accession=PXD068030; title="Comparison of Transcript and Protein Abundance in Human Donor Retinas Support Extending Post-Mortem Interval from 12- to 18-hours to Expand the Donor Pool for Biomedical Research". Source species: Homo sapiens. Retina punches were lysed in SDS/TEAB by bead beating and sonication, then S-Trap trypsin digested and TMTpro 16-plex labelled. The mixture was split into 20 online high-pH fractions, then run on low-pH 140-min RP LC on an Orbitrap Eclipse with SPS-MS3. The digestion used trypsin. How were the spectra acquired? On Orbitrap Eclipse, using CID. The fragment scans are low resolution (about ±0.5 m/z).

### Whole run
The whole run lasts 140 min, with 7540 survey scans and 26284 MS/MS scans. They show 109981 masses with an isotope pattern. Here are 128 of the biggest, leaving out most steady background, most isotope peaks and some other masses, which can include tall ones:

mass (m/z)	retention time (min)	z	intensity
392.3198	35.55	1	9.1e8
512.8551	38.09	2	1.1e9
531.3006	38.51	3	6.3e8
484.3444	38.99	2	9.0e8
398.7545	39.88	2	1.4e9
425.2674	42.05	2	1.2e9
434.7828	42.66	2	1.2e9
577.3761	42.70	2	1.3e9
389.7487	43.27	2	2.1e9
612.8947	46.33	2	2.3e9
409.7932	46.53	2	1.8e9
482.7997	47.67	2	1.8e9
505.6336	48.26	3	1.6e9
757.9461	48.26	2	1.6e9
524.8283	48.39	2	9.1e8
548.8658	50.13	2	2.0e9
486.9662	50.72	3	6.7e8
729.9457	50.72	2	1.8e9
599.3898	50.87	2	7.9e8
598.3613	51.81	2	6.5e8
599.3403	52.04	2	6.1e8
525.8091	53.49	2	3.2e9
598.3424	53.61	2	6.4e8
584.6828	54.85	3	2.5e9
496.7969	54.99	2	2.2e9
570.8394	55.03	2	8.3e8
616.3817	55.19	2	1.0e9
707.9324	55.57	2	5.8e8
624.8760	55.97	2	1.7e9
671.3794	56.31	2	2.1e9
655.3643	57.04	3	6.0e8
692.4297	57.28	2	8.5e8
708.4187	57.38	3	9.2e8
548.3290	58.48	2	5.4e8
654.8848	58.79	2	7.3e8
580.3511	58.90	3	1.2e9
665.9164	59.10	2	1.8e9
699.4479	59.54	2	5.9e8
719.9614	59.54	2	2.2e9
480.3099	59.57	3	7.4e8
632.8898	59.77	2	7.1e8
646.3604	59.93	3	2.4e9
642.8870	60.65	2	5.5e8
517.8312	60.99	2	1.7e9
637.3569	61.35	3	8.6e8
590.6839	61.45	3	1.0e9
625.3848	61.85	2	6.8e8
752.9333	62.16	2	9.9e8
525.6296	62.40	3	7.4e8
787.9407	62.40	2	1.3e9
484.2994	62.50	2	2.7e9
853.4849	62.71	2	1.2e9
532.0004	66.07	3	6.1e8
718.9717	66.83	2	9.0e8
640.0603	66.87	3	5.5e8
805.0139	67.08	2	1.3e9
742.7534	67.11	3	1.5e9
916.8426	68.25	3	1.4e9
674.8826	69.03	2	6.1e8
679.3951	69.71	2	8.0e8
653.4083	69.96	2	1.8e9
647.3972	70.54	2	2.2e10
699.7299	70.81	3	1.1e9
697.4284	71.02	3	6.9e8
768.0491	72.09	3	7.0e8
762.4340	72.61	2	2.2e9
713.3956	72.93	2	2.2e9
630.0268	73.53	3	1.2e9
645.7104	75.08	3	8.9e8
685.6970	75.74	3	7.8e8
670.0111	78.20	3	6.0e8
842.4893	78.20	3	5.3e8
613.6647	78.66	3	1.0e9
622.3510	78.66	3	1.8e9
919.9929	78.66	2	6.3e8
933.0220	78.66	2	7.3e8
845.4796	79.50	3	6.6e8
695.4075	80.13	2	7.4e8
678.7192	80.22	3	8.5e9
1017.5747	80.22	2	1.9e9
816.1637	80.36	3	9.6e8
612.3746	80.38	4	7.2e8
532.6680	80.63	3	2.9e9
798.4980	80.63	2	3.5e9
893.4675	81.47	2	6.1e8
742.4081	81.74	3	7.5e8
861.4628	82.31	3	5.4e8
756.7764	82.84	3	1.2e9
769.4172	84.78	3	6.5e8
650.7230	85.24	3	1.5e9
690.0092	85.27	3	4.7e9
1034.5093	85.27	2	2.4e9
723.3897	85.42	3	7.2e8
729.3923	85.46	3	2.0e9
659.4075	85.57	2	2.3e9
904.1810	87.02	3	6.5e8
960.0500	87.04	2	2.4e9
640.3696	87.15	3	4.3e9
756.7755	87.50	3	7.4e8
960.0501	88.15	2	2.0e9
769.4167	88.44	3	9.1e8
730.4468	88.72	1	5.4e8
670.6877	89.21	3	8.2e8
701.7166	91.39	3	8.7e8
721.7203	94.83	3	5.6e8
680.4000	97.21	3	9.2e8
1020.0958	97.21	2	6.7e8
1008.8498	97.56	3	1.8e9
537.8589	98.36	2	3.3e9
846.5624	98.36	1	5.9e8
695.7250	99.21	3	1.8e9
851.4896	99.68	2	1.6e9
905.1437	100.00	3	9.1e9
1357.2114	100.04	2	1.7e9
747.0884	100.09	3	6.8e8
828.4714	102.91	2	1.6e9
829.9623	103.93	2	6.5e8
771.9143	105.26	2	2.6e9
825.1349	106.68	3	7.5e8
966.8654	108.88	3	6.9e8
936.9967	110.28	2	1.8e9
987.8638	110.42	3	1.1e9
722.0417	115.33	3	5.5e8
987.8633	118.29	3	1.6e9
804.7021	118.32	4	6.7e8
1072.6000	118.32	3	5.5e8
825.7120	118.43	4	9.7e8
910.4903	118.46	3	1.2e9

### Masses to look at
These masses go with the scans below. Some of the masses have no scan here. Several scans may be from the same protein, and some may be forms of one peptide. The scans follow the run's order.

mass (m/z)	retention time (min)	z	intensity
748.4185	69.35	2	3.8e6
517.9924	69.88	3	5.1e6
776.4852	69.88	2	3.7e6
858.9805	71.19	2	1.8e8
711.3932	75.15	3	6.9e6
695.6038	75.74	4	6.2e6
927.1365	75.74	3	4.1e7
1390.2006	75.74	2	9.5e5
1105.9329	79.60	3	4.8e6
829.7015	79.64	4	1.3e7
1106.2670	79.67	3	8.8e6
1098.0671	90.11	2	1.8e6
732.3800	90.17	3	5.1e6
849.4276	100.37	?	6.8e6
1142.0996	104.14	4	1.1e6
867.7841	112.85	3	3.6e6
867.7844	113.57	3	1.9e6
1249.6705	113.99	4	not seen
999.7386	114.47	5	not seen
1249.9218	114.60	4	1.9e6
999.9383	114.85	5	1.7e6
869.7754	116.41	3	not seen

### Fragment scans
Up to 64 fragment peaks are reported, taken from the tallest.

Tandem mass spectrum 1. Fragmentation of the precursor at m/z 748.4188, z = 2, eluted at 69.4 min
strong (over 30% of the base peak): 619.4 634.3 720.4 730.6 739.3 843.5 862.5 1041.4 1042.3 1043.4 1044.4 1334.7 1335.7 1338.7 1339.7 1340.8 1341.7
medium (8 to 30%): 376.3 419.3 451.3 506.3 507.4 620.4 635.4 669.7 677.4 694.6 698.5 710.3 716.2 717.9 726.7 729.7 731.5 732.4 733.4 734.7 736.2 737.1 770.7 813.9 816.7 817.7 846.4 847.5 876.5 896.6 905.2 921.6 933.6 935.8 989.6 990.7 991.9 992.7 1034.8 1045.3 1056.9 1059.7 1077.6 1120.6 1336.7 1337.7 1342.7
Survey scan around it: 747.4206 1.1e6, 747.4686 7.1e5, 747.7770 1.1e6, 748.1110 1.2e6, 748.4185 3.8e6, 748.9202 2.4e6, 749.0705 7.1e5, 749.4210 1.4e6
Candidates:
* [TMTpro]-AMLIEAGSPFR 99%
Source protein: Transformation/transcription domain-associated protein (TRRAP, Q9Y4A5)
Peak identities: 419.3 -> y3 | 506.3 -> y4 | 634.3 -> y6 | 876.5 -> y8 | 989.6 -> y9 | 1120.6 -> y10 | 376.3 -> b1 | 620.4 -> b3 | 733.4 -> b4 | 862.5 -> b5 | 933.6 -> b6 | 1077.6 -> b8 | 1059.7 -> b8-H2O | 739.3 -> parent-H2O++ | 635.4 -> y6 isotope | 990.7 -> y9 isotope

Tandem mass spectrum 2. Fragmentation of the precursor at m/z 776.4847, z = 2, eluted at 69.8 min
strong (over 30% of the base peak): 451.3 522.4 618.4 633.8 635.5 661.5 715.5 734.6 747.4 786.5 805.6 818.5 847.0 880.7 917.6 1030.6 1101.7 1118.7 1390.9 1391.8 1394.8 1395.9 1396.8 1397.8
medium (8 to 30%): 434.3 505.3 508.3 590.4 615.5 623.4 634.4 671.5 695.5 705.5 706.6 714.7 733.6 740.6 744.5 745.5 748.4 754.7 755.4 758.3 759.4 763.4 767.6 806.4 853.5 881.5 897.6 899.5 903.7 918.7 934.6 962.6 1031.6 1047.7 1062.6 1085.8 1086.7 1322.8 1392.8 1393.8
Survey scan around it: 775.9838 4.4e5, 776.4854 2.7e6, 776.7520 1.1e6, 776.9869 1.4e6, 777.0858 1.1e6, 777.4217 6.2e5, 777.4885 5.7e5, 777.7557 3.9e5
Candidates:
* [TMTpro]-EALEAVLAK[TMTpro] 99%
Source protein: L-fucose kinase (FCSK, Q8N0W3)
Peak identities: 451.3 -> y1 | 522.4 -> y2 | 635.5 -> y3 | 734.6 -> y4 | 805.6 -> y5 | 934.6 -> y6 | 1047.7 -> y7 | 1118.7 -> y8 | 434.3 -> b1 | 505.3 -> b2 | 618.4 -> b3 | 747.4 -> b4 | 818.5 -> b5 | 917.6 -> b6 | 1030.6 -> b7 | 1101.7 -> b8 | 899.5 -> b6-H2O | 590.4 -> a3 | 767.6 -> parent-H2O++ | 748.4 -> b4 isotope | 806.4 -> y5 isotope | 918.7 -> b6 isotope | 1031.6 -> b7 isotope

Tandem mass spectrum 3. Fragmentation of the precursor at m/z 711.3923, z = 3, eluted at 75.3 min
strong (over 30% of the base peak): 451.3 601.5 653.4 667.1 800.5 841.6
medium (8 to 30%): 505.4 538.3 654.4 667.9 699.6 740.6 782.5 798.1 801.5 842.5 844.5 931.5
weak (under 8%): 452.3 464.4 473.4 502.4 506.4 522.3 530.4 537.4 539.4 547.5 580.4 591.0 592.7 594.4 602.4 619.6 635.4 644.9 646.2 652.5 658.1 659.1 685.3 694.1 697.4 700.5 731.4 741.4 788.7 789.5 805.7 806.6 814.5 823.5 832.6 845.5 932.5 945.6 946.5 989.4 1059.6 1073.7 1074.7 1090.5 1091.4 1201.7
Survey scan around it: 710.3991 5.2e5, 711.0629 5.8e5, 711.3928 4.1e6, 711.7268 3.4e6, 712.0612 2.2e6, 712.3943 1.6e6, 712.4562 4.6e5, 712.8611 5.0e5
Candidates:
* [TMTpro]-TVPELTQQMFDSK[TMTpro] 99%
Source protein: Tubulin beta-2A chain (TUBB2A, Q13885) (or a close relative)
Peak identities: 451.3 -> y1 | 538.3 -> y2 | 653.4 -> y3 | 800.5 -> y4 | 931.5 -> y5 | 1059.6 -> y6 | 530.4 -> y6++ | 594.4 -> y7++ | 644.9 -> y8++ | 814.5 -> y11++ | 505.4 -> b2 | 731.4 -> b4 | 844.5 -> b5 | 945.6 -> b6 | 1073.7 -> b7 | 1201.7 -> b8 | 601.5 -> b8++ | 667.1 -> b9++ | 740.6 -> b10++ | 798.1 -> b11++ | 841.6 -> b12++ | 635.4 -> y3-H2O | 782.5 -> y4-H2O | 452.3 -> y1 isotope | 506.4 -> b2 isotope | 539.4 -> y2 isotope | 654.4 -> y3 isotope | 801.5 -> y4 isotope | 845.5 -> b5 isotope | 932.5 -> y5 isotope | 946.5 -> b6 isotope | 1074.7 -> b7 isotope

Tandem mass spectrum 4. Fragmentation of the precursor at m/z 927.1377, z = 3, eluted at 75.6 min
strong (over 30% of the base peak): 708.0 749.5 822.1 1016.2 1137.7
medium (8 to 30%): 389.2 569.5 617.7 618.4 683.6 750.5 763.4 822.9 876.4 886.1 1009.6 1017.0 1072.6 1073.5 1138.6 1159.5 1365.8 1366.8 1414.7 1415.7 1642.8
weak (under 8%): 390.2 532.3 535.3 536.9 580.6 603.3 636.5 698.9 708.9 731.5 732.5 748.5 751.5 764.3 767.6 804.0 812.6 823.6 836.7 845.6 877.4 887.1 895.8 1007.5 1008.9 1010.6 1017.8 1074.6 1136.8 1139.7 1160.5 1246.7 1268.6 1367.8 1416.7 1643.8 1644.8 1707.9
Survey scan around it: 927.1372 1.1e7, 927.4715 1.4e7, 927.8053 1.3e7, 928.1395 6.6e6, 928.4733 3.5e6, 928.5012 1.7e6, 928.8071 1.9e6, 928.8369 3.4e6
Candidates:
* [TMTpro]-VMTIPYQPMPASSPVIC[Carbamidomethyl]AGGQDR 99%
Source protein: Poly(rC)-binding protein 1 (PCBP1, Q15365)
Peak identities: 532.3 -> y5 | 603.3 -> y6 | 763.4 -> y7 | 876.4 -> y8 | 1072.6 -> y10 | 536.9 -> y10++ | 1159.5 -> y11 | 580.6 -> y11++ | 1246.7 -> y12 | 1414.7 -> y14 | 708.0 -> y14++ | 1642.8 -> y16 | 822.1 -> y16++ | 886.1 -> y17++ | 1016.2 -> y19++ | 535.3 -> b2 | 636.5 -> b3 | 749.5 -> b4 | 1009.6 -> b6 | 1137.7 -> b7 | 569.5 -> b7++ | 1365.8 -> b9 | 683.6 -> b9++ | 767.6 -> b11++ | 1707.9 -> b13 | 698.9 -> y14-H2O++ | 731.5 -> b4-H2O | 845.6 -> b13-H2O++ | 732.5 -> b4-H2O isotope | 750.5 -> b4 isotope | 764.3 -> y7 isotope | 877.4 -> y8 isotope | 1010.6 -> b6 isotope | 1073.5 -> y10 isotope | 1138.6 -> b7 isotope | 1160.5 -> y11 isotope | 1366.8 -> b9 isotope | 1415.7 -> y14 isotope | 1643.8 -> y16 isotope

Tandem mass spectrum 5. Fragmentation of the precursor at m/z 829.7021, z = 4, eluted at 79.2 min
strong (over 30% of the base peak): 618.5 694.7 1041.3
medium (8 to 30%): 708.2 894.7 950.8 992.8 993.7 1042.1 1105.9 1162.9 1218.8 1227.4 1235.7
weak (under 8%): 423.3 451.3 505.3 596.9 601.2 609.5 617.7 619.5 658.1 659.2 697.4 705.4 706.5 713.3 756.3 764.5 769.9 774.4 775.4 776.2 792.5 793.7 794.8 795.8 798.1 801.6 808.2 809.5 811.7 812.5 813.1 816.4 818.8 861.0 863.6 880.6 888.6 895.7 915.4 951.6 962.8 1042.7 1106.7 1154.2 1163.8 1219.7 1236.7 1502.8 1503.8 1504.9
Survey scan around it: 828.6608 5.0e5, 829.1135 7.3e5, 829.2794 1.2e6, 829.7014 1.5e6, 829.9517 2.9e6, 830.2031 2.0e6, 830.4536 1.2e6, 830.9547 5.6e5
Candidates:
* [TMTpro]-SLLSSAENEPPVPLVSNWRPPQPINNR 90%
Source protein: Carbonic anhydrase 3 (CA3, P07451)
Peak identities: 894.7 -> y15++ | 992.8 -> y17++ | 1041.3 -> y18++ | 694.7 -> y18+++ | 1105.9 -> y19++ | 1162.9 -> y20++ | 1227.4 -> y21++ | 505.3 -> b2 | 618.5 -> b3 | 705.4 -> b4 | 792.5 -> b5 | 863.6 -> b6 | 1235.7 -> b9 | 861.0 -> b14-H2O++ | 764.5 -> a5 | 619.5 -> b3 isotope | 706.5 -> b4 isotope | 1236.7 -> b9 isotope

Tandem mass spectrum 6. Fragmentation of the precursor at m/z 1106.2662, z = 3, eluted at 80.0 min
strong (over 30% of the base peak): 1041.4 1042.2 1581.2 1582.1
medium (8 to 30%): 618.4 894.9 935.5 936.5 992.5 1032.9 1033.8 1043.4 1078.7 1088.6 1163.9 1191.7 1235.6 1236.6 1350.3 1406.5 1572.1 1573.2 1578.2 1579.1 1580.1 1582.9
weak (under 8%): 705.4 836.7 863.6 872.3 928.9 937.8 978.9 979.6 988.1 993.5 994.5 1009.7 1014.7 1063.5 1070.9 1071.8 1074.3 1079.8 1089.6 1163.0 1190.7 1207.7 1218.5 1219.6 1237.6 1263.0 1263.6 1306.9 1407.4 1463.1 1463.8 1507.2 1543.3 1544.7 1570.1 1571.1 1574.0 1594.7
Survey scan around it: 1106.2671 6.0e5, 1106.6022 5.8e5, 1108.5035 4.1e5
Candidates:
* [TMTpro]-SLLSSAENEPPVPLVSNWRPPQPINNR via the M+1 peak 25%
* [TMTpro]-SLLSSAENEPPVPLVSNWRPPQPINN[Deamidated]R 25%
* [TMTpro]-SLLSSAENEPPVPLVSN[Deamidated]WRPPQPINNR 25%
* [TMTpro]-SLLSSAENEPPVPLVSNWRPPQPIN[Deamidated]NR 5%
The extra dalton could be deamidation or an isotope peak.
Source protein: Carbonic anhydrase 3 (CA3, P07451), if the peptide is right
Peak identities for the leading candidate: 935.5 -> y8 | 894.9 -> y15++ | 1041.4 -> y18++ | 1406.5 -> y25++ | 618.4 -> b3 | 705.4 -> b4 | 863.6 -> b6 | 1235.6 -> b9 | 1088.6 -> b8-H2O | 1078.7 -> a8 | 992.5 -> b7 or y17++ | 1236.6 -> b9 isotope

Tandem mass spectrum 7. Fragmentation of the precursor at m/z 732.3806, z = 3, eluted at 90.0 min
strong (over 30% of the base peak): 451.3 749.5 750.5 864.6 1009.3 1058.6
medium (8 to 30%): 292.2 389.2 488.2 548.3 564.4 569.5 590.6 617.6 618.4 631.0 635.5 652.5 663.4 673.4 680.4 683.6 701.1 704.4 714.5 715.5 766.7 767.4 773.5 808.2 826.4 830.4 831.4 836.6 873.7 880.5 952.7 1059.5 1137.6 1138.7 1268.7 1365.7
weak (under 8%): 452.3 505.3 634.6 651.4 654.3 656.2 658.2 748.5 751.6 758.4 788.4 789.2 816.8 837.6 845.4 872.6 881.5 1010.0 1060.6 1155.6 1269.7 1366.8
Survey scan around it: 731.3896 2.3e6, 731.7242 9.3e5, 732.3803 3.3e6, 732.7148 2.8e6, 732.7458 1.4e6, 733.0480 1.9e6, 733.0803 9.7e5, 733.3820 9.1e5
Relative to scan 4, the neutral mass is about 584.27 Da lighter. Shared peaks include scan 4's b4, b7, b7++, b9, b9++ and b11++. Moved by the same mass: scan 4's y8 to 292.2 (y2 here), y10 to 488.2 (y4 here), y14 to 830.4 (y8 here), y16 to 1058.6 (y10 here).
Candidates:
* [TMTpro]-VMTIPYQPMPASSPVIC[Carbamidomethyl] 90%
Source protein: Poly(rC)-binding protein 1 (PCBP1, Q15365)
Peak identities: 292.2 -> y2 | 488.2 -> y4 | 830.4 -> y8 | 1058.6 -> y10 | 749.5 -> b4 | 505.3 -> b6++ | 1137.6 -> b7 | 569.5 -> b7++ | 1365.7 -> b9 | 683.6 -> b9++ | 767.4 -> b11++ | 952.7 -> b15++ | 1009.3 -> b16++ | 758.4 -> b11-H2O++ | 845.4 -> b13-H2O++ | 750.5 -> b4 isotope | 831.4 -> y8 isotope | 1059.5 -> y10 isotope | 1138.7 -> b7 isotope | 1366.8 -> b9 isotope

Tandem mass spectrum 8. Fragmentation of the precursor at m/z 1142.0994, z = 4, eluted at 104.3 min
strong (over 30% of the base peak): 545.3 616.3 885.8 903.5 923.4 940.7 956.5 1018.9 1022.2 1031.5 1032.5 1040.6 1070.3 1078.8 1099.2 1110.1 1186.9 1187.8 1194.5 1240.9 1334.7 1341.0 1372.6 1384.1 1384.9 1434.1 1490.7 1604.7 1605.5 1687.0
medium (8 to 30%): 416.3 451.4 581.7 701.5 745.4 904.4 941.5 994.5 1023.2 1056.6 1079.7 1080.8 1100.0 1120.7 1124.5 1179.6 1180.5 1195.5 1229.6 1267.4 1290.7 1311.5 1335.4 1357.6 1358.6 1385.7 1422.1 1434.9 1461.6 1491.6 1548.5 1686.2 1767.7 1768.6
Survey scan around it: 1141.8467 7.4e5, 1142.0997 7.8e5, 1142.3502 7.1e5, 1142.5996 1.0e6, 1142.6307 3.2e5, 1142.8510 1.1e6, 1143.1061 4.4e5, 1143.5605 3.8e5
Candidates:
* [TMTpro]-VIALPGSPAYAQNHGVYLTDPQGLVLDIYYQGTEAEIQR via the M+1 peak 80%
Source protein: L-fucose kinase (FCSK, Q8N0W3), if the peptide is right
Peak identities: 416.3 -> y3 | 545.3 -> y4 | 616.3 -> y5 | 745.4 -> y6 | 903.5 -> y8 | 1031.5 -> y9 | 1194.5 -> y10 | 1357.6 -> y11 | 701.5 -> b4 | 940.7 -> b16++ | 1022.2 -> b17++ | 1078.8 -> b18++ | 1186.9 -> b20++ | 1434.1 -> b25++ | 1490.7 -> b26++ | 1604.7 -> b28++ | 1686.2 -> b29++ | 1767.7 -> b30++ | 904.4 -> y8 isotope | 1195.5 -> y10 isotope | 1358.6 -> y11 isotope

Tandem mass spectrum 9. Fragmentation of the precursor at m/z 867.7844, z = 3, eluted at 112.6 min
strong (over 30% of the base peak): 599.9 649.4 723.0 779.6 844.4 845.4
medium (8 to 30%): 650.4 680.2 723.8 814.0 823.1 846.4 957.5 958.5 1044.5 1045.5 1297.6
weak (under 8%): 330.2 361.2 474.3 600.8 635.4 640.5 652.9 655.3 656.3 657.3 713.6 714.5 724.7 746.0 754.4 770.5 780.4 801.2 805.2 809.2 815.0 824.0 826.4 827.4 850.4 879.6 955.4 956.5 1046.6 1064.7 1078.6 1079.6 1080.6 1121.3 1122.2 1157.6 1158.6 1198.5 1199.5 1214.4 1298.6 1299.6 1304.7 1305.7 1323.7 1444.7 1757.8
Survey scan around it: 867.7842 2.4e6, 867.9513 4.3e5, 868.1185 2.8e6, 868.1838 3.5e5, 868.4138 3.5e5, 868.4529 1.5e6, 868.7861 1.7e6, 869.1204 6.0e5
Candidates:
* [TMTpro]-GMYGIENEVFLSLPC[Carbamidomethyl]ILN[Deamidated]AR 95%
Source protein: L-lactate dehydrogenase B chain (LDHB, P07195)
Peak identities: 361.2 -> y3 | 474.3 -> y4 | 844.4 -> y7 | 957.5 -> y8 | 1044.5 -> y9 | 1157.6 -> y10 | 1304.7 -> y11 | 652.9 -> y11++ | 656.3 -> b3 | 955.4 -> b6 | 1198.5 -> b8 | 599.9 -> b8++ | 1297.6 -> b9 | 649.4 -> b9++ | 1444.7 -> b10 | 723.0 -> b10++ | 779.6 -> b11++ | 823.1 -> b12++ | 1757.8 -> b13 | 1064.7 -> b16++ | 770.5 -> b11-H2O++ | 814.0 -> b12-H2O++ | 845.4 -> y7 isotope | 956.5 -> b6 isotope | 958.5 -> y8 isotope | 1045.5 -> y9 isotope | 1158.6 -> y10 isotope | 1199.5 -> b8 isotope | 1298.6 -> b9 isotope | 1305.7 -> y11 isotope

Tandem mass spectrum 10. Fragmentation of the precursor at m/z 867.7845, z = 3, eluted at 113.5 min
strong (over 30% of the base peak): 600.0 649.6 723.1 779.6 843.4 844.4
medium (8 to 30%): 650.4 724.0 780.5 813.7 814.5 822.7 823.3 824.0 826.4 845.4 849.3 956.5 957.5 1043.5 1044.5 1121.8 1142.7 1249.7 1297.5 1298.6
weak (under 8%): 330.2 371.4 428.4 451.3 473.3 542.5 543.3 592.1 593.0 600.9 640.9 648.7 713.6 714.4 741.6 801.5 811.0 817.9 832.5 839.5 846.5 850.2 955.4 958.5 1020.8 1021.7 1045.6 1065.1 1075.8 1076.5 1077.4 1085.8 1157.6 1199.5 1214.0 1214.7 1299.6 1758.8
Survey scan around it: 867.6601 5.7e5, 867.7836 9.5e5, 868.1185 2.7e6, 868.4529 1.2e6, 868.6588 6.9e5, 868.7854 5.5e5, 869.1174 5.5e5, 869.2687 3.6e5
Same precursor as scan 9. A modification may sit on another residue here, which would move the fragments between the two sites. Recurring here: scan 9's b6, b10++, b11++, b12++ and b16++.
Candidates:
* [TMTpro]-GMYGIEN[Deamidated]EVFLSLPC[Carbamidomethyl]ILNAR 85%
Source protein: L-lactate dehydrogenase B chain (LDHB, P07195)
Peak identities: 473.3 -> y4 | 843.4 -> y7 | 956.5 -> y8 | 1043.5 -> y9 | 824.0 -> y14++ | 826.4 -> b5 | 955.4 -> b6 | 1199.5 -> b8 | 1298.6 -> b9 | 723.1 -> b10++ | 779.6 -> b11++ | 823.3 -> b12++ | 1065.1 -> b16++ | 1121.8 -> b17++ | 814.5 -> b12-H2O++ | 1299.6 -> b9 isotope

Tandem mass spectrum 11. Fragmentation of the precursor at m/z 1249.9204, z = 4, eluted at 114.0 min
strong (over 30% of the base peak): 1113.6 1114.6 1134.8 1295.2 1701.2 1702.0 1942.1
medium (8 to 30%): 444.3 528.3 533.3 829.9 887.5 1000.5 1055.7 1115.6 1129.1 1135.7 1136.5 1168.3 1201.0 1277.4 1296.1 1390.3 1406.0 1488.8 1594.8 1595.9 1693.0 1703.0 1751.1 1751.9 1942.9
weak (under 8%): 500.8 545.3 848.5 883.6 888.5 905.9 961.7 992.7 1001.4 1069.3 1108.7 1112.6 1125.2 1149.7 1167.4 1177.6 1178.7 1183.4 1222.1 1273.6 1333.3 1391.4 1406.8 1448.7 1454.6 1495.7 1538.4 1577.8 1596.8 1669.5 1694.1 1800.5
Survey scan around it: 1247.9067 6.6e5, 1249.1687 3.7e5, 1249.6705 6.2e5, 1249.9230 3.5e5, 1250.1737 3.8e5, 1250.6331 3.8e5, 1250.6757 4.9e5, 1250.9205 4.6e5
Candidates:
* [TMTpro]-LDPQELLPWVVPNNQGIAQEEALHLIDEMDLN[Deamidated]GDK[TMTpro]K[TMTpro] via the M+1 peak 85%
Source protein: Reticulocalbin-2 (RCN2, Q14257)
Peak identities: 883.6 -> y2 | 1055.7 -> y4 | 528.3 -> y4++ | 829.9 -> y9++ | 1701.2 -> y25++ | 1134.8 -> y25+++ | 1751.1 -> y26++ | 1800.5 -> y27++ | 1201.0 -> y27+++ | 1942.1 -> y29++ | 1295.2 -> y29+++ | 1488.8 -> y34+++ | 533.3 -> b2 | 887.5 -> b5 | 444.3 -> b5++ | 1000.5 -> b6 | 1113.6 -> b7 | 1495.7 -> b10 | 1594.8 -> b11 | 1273.6 -> b20++ | 1669.5 -> b27++ | 1577.8 -> b11-NH3 | 888.5 -> b5 isotope | 1001.4 -> b6 isotope | 1114.6 -> b7 isotope

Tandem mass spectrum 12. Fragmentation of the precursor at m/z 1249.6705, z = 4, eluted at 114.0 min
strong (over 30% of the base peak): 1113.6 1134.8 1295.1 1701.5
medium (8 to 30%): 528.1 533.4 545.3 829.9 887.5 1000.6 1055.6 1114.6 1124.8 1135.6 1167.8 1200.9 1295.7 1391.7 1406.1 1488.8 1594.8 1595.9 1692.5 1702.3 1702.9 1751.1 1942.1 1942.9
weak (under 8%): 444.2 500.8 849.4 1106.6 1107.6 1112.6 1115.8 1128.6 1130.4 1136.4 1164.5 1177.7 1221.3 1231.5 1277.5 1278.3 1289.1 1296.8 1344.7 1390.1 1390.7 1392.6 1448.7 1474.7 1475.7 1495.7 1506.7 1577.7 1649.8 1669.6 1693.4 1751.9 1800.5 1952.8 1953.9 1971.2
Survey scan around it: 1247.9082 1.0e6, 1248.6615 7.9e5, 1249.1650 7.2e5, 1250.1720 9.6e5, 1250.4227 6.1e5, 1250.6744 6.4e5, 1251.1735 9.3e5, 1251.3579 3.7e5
Candidates:
* [TMTpro]-LDPQELLPWVVPNNQGIAQEEALHLIDEMDLN[Deamidated]GDK[TMTpro]K[TMTpro] 85%
Source protein: Reticulocalbin-2 (RCN2, Q14257)
Peak identities: 1055.6 -> y4 | 829.9 -> y9++ | 1474.7 -> y21++ | 1701.5 -> y25++ | 1134.8 -> y25+++ | 1751.1 -> y26++ | 1167.8 -> y26+++ | 1800.5 -> y27++ | 1200.9 -> y27+++ | 1942.1 -> y29++ | 1295.1 -> y29+++ | 1488.8 -> y34+++ | 533.4 -> b2 | 887.5 -> b5 | 444.2 -> b5++ | 1000.6 -> b6 | 500.8 -> b6++ | 1113.6 -> b7 | 1495.7 -> b10 | 1594.8 -> b11 | 1669.6 -> b27++ | 1971.2 -> b32++ | 1692.5 -> y25-H2O++ | 1114.6 -> b7 isotope

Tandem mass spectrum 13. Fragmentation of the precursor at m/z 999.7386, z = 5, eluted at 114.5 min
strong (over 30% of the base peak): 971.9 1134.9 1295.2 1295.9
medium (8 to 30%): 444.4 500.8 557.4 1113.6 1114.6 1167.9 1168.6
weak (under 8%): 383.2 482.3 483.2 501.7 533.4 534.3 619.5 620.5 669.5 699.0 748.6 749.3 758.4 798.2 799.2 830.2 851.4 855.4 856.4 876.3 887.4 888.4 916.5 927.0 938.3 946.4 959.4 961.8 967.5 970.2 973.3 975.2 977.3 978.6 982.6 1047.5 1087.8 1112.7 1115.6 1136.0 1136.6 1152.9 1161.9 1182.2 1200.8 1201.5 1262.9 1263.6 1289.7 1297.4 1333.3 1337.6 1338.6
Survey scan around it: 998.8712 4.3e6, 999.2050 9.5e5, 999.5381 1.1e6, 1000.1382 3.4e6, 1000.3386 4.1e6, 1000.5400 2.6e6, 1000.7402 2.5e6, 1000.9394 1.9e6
Relative to scan 12, this peptide measures about 1.00 Da lighter. Recurring here: that scan's b2, b5, b5++, b6++ and b7.
Candidates:
* [TMTpro]-LDPQELLPWVVPNNQGIAQEEALHLIDEMDLNGDK[TMTpro]K[TMTpro] 60%
* [TMTpro]-NYSEGLTMHTHIVSTSNFSETSAFMPVLK[TMTpro]VVLTQANK[TMTpro] 15%
The evidence is split between these peptides.
Source protein: Reticulocalbin-2 (RCN2, Q14257), if the peptide is right
Peak identities for the leading candidate: 533.4 -> b2 | 758.4 -> b4 | 887.4 -> b5 | 444.4 -> b5++ | 500.8 -> b6++ | 1113.6 -> b7 | 557.4 -> b7++ | 534.3 -> b2 isotope | 888.4 -> b5 isotope | 1114.6 -> b7 isotope

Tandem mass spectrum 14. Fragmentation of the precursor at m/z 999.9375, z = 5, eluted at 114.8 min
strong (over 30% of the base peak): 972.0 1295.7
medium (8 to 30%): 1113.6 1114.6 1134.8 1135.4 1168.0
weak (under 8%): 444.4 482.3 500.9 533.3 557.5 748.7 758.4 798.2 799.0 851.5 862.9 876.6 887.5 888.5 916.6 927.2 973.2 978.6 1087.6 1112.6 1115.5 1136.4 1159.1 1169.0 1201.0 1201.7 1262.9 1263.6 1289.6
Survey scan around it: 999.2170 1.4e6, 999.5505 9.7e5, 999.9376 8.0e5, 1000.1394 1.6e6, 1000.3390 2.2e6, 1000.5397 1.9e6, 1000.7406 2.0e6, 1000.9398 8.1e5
Candidates:
* [TMTpro]-LDPQELLPWVVPNNQGIAQEEALHLIDEMDLN[Deamidated]GDK[TMTpro]K[TMTpro] 35%
* [TMTpro]-LDPQELLPWVVPNN[Deamidated]QGIAQEEALHLIDEMDLNGDK[TMTpro]K[TMTpro] 20%
* [TMTpro]-LDPQELLPWVVPN[Deamidated]NQGIAQEEALHLIDEMDLNGDK[TMTpro]K[TMTpro] 20%
* [TMTpro]-LDPQELLPWVVPNNQGIAQ[Deamidated]EEALHLIDEMDLNGDK[TMTpro]K[TMTpro] 5%
Positional isomers that this scan does not fully resolve.
Source protein: Reticulocalbin-2 (RCN2, Q14257), if the peptide is right
Peak identities for the leading candidate: 927.2 -> y19+++ | 1134.8 -> y25+++ | 1168.0 -> y26+++ | 533.3 -> b2 | 887.5 -> b5 | 444.4 -> b5++ | 500.9 -> b6++ | 1113.6 -> b7 | 557.5 -> b7++ | 888.5 -> b5 isotope | 1114.6 -> b7 isotope

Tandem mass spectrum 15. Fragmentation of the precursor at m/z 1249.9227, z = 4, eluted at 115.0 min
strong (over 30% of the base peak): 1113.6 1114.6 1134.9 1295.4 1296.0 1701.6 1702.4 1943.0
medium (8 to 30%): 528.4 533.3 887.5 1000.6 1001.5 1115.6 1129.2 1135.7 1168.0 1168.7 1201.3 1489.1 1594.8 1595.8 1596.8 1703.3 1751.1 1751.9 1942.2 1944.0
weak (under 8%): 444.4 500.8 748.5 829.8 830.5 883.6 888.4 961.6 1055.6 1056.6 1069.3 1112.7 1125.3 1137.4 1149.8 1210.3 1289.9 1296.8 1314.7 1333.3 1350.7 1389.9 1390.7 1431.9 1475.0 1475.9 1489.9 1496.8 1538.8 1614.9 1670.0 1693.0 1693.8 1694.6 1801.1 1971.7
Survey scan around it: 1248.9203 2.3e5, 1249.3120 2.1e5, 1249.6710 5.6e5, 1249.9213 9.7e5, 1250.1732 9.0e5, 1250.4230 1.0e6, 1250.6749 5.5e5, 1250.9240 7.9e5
Candidates:
* [TMTpro]-LDPQELLPWVVPNNQGIAQEEALHLIDEMDLN[Deamidated]GDK[TMTpro]K[TMTpro] via the M+1 peak 85%
Source protein: Reticulocalbin-2 (RCN2, Q14257)
Peak identities: 883.6 -> y2 | 1055.6 -> y4 | 528.4 -> y4++ | 1069.3 -> y13++ | 1389.9 -> y19++ | 1475.0 -> y21++ | 1538.8 -> y22++ | 1595.8 -> y23++ | 1701.6 -> y25++ | 1134.9 -> y25+++ | 1751.1 -> y26++ | 1168.0 -> y26+++ | 1942.2 -> y29++ | 1295.4 -> y29+++ | 533.3 -> b2 | 887.5 -> b5 | 1000.6 -> b6 | 500.8 -> b6++ | 1113.6 -> b7 | 1594.8 -> b11 | 888.4 -> b5 isotope | 1001.5 -> b6 isotope | 1056.6 -> y4 isotope | 1114.6 -> b7 isotope

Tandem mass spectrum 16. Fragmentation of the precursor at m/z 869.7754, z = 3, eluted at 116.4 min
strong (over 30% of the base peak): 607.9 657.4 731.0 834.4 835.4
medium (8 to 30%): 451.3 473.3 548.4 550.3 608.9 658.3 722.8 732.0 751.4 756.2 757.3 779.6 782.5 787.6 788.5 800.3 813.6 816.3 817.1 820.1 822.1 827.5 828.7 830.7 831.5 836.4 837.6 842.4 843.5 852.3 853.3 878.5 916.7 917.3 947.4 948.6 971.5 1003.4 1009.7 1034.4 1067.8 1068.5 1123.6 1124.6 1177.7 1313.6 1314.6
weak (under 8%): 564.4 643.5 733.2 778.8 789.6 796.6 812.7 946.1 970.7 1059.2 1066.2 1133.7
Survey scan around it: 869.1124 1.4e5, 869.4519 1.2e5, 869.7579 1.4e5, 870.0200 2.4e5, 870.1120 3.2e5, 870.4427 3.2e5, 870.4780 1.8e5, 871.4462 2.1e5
Candidates:
* [TMTpro]-GM[Oxidation]YGIENEVFLSLPC[Trioxidation]ILNAR 40%
Source protein: L-lactate dehydrogenase B chain (LDHB, P07195), if the peptide is right
Peak identities: 473.3 -> y4 | 834.4 -> y7 | 947.4 -> y8 | 1034.4 -> y9 | 1123.6 -> y19++ | 842.4 -> b5 | 971.5 -> b6 | 607.9 -> b8++ | 1313.6 -> b9 | 657.4 -> b9++ | 731.0 -> b10++ | 787.6 -> b11++ | 830.7 -> b12++ | 816.3 -> y7-H2O | 822.1 -> b12-H2O++ | 878.5 -> b13-H2O++ | 1059.2 -> b16-H2O++ | 835.4 -> y7 isotope | 843.5 -> b5 isotope | 948.6 -> y8 isotope | 1314.6 -> b9 isotope

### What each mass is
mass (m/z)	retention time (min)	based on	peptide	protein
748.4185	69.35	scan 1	[TMTpro]-AMLIEAGSPFR	TRRAP
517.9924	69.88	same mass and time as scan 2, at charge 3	[TMTpro]-EALEAVLAK[TMTpro]	FCSK
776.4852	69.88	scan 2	[TMTpro]-EALEAVLAK[TMTpro]	FCSK
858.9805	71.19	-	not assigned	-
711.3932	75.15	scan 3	[TMTpro]-TVPELTQQMFDSK[TMTpro]	TUBB2A (or a close relative)
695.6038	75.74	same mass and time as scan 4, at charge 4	[TMTpro]-VMTIPYQPMPASSPVIC[Carbamidomethyl]AGGQDR	PCBP1
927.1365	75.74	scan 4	[TMTpro]-VMTIPYQPMPASSPVIC[Carbamidomethyl]AGGQDR	PCBP1
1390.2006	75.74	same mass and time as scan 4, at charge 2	[TMTpro]-VMTIPYQPMPASSPVIC[Carbamidomethyl]AGGQDR	PCBP1
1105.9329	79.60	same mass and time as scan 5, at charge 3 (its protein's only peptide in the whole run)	[TMTpro]-SLLSSAENEPPVPLVSNWRPPQPINNR	CA3 (rests on one peptide)
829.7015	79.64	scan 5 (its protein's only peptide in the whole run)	[TMTpro]-SLLSSAENEPPVPLVSNWRPPQPINNR	CA3 (rests on one peptide)
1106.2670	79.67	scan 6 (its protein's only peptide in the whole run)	[TMTpro]-SLLSSAENEPPVPLVSNWRPPQPINNR via the M+1 peak (only a guess)	CA3, if the peptide is right (rests on one peptide)
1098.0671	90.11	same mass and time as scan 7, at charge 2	[TMTpro]-VMTIPYQPMPASSPVIC[Carbamidomethyl]	PCBP1
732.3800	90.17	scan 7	[TMTpro]-VMTIPYQPMPASSPVIC[Carbamidomethyl]	PCBP1
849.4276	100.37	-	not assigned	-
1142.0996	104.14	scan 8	[TMTpro]-VIALPGSPAYAQNHGVYLTDPQGLVLDIYYQGTEAEIQR via the M+1 peak (uncertain)	FCSK, if the peptide is right
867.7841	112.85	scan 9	[TMTpro]-GMYGIENEVFLSLPC[Carbamidomethyl]ILN[Deamidated]AR	LDHB
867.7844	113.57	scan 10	[TMTpro]-GMYGIEN[Deamidated]EVFLSLPC[Carbamidomethyl]ILNAR	LDHB
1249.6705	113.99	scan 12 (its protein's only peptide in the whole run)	[TMTpro]-LDPQELLPWVVPNNQGIAQEEALHLIDEMDLN[Deamidated]GDK[TMTpro]K[TMTpro]	RCN2 (rests on one peptide)
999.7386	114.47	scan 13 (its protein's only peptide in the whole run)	[TMTpro]-LDPQELLPWVVPNNQGIAQEEALHLIDEMDLNGDK[TMTpro]K[TMTpro] (uncertain)	RCN2, if the peptide is right (rests on one peptide)
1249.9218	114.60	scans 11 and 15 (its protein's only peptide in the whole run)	[TMTpro]-LDPQELLPWVVPNNQGIAQEEALHLIDEMDLN[Deamidated]GDK[TMTpro]K[TMTpro] via the M+1 peak	RCN2 (rests on one peptide)
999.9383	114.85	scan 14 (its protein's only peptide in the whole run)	[TMTpro]-LDPQELLPWVVPNNQGIAQEEALHLIDEMDLN[Deamidated]GDK[TMTpro]K[TMTpro] (only a guess)	RCN2, if the peptide is right (rests on one peptide)
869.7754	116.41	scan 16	[TMTpro]-GM[Oxidation]YGIENEVFLSLPC[Trioxidation]ILNAR (only a guess)	LDHB, if the peptide is right

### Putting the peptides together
- Scans 4 and 7: 2 peptides of Poly(rC)-binding protein 1 (PCBP1, Q15365). These scans cover residues 178-200 of its 356 residues.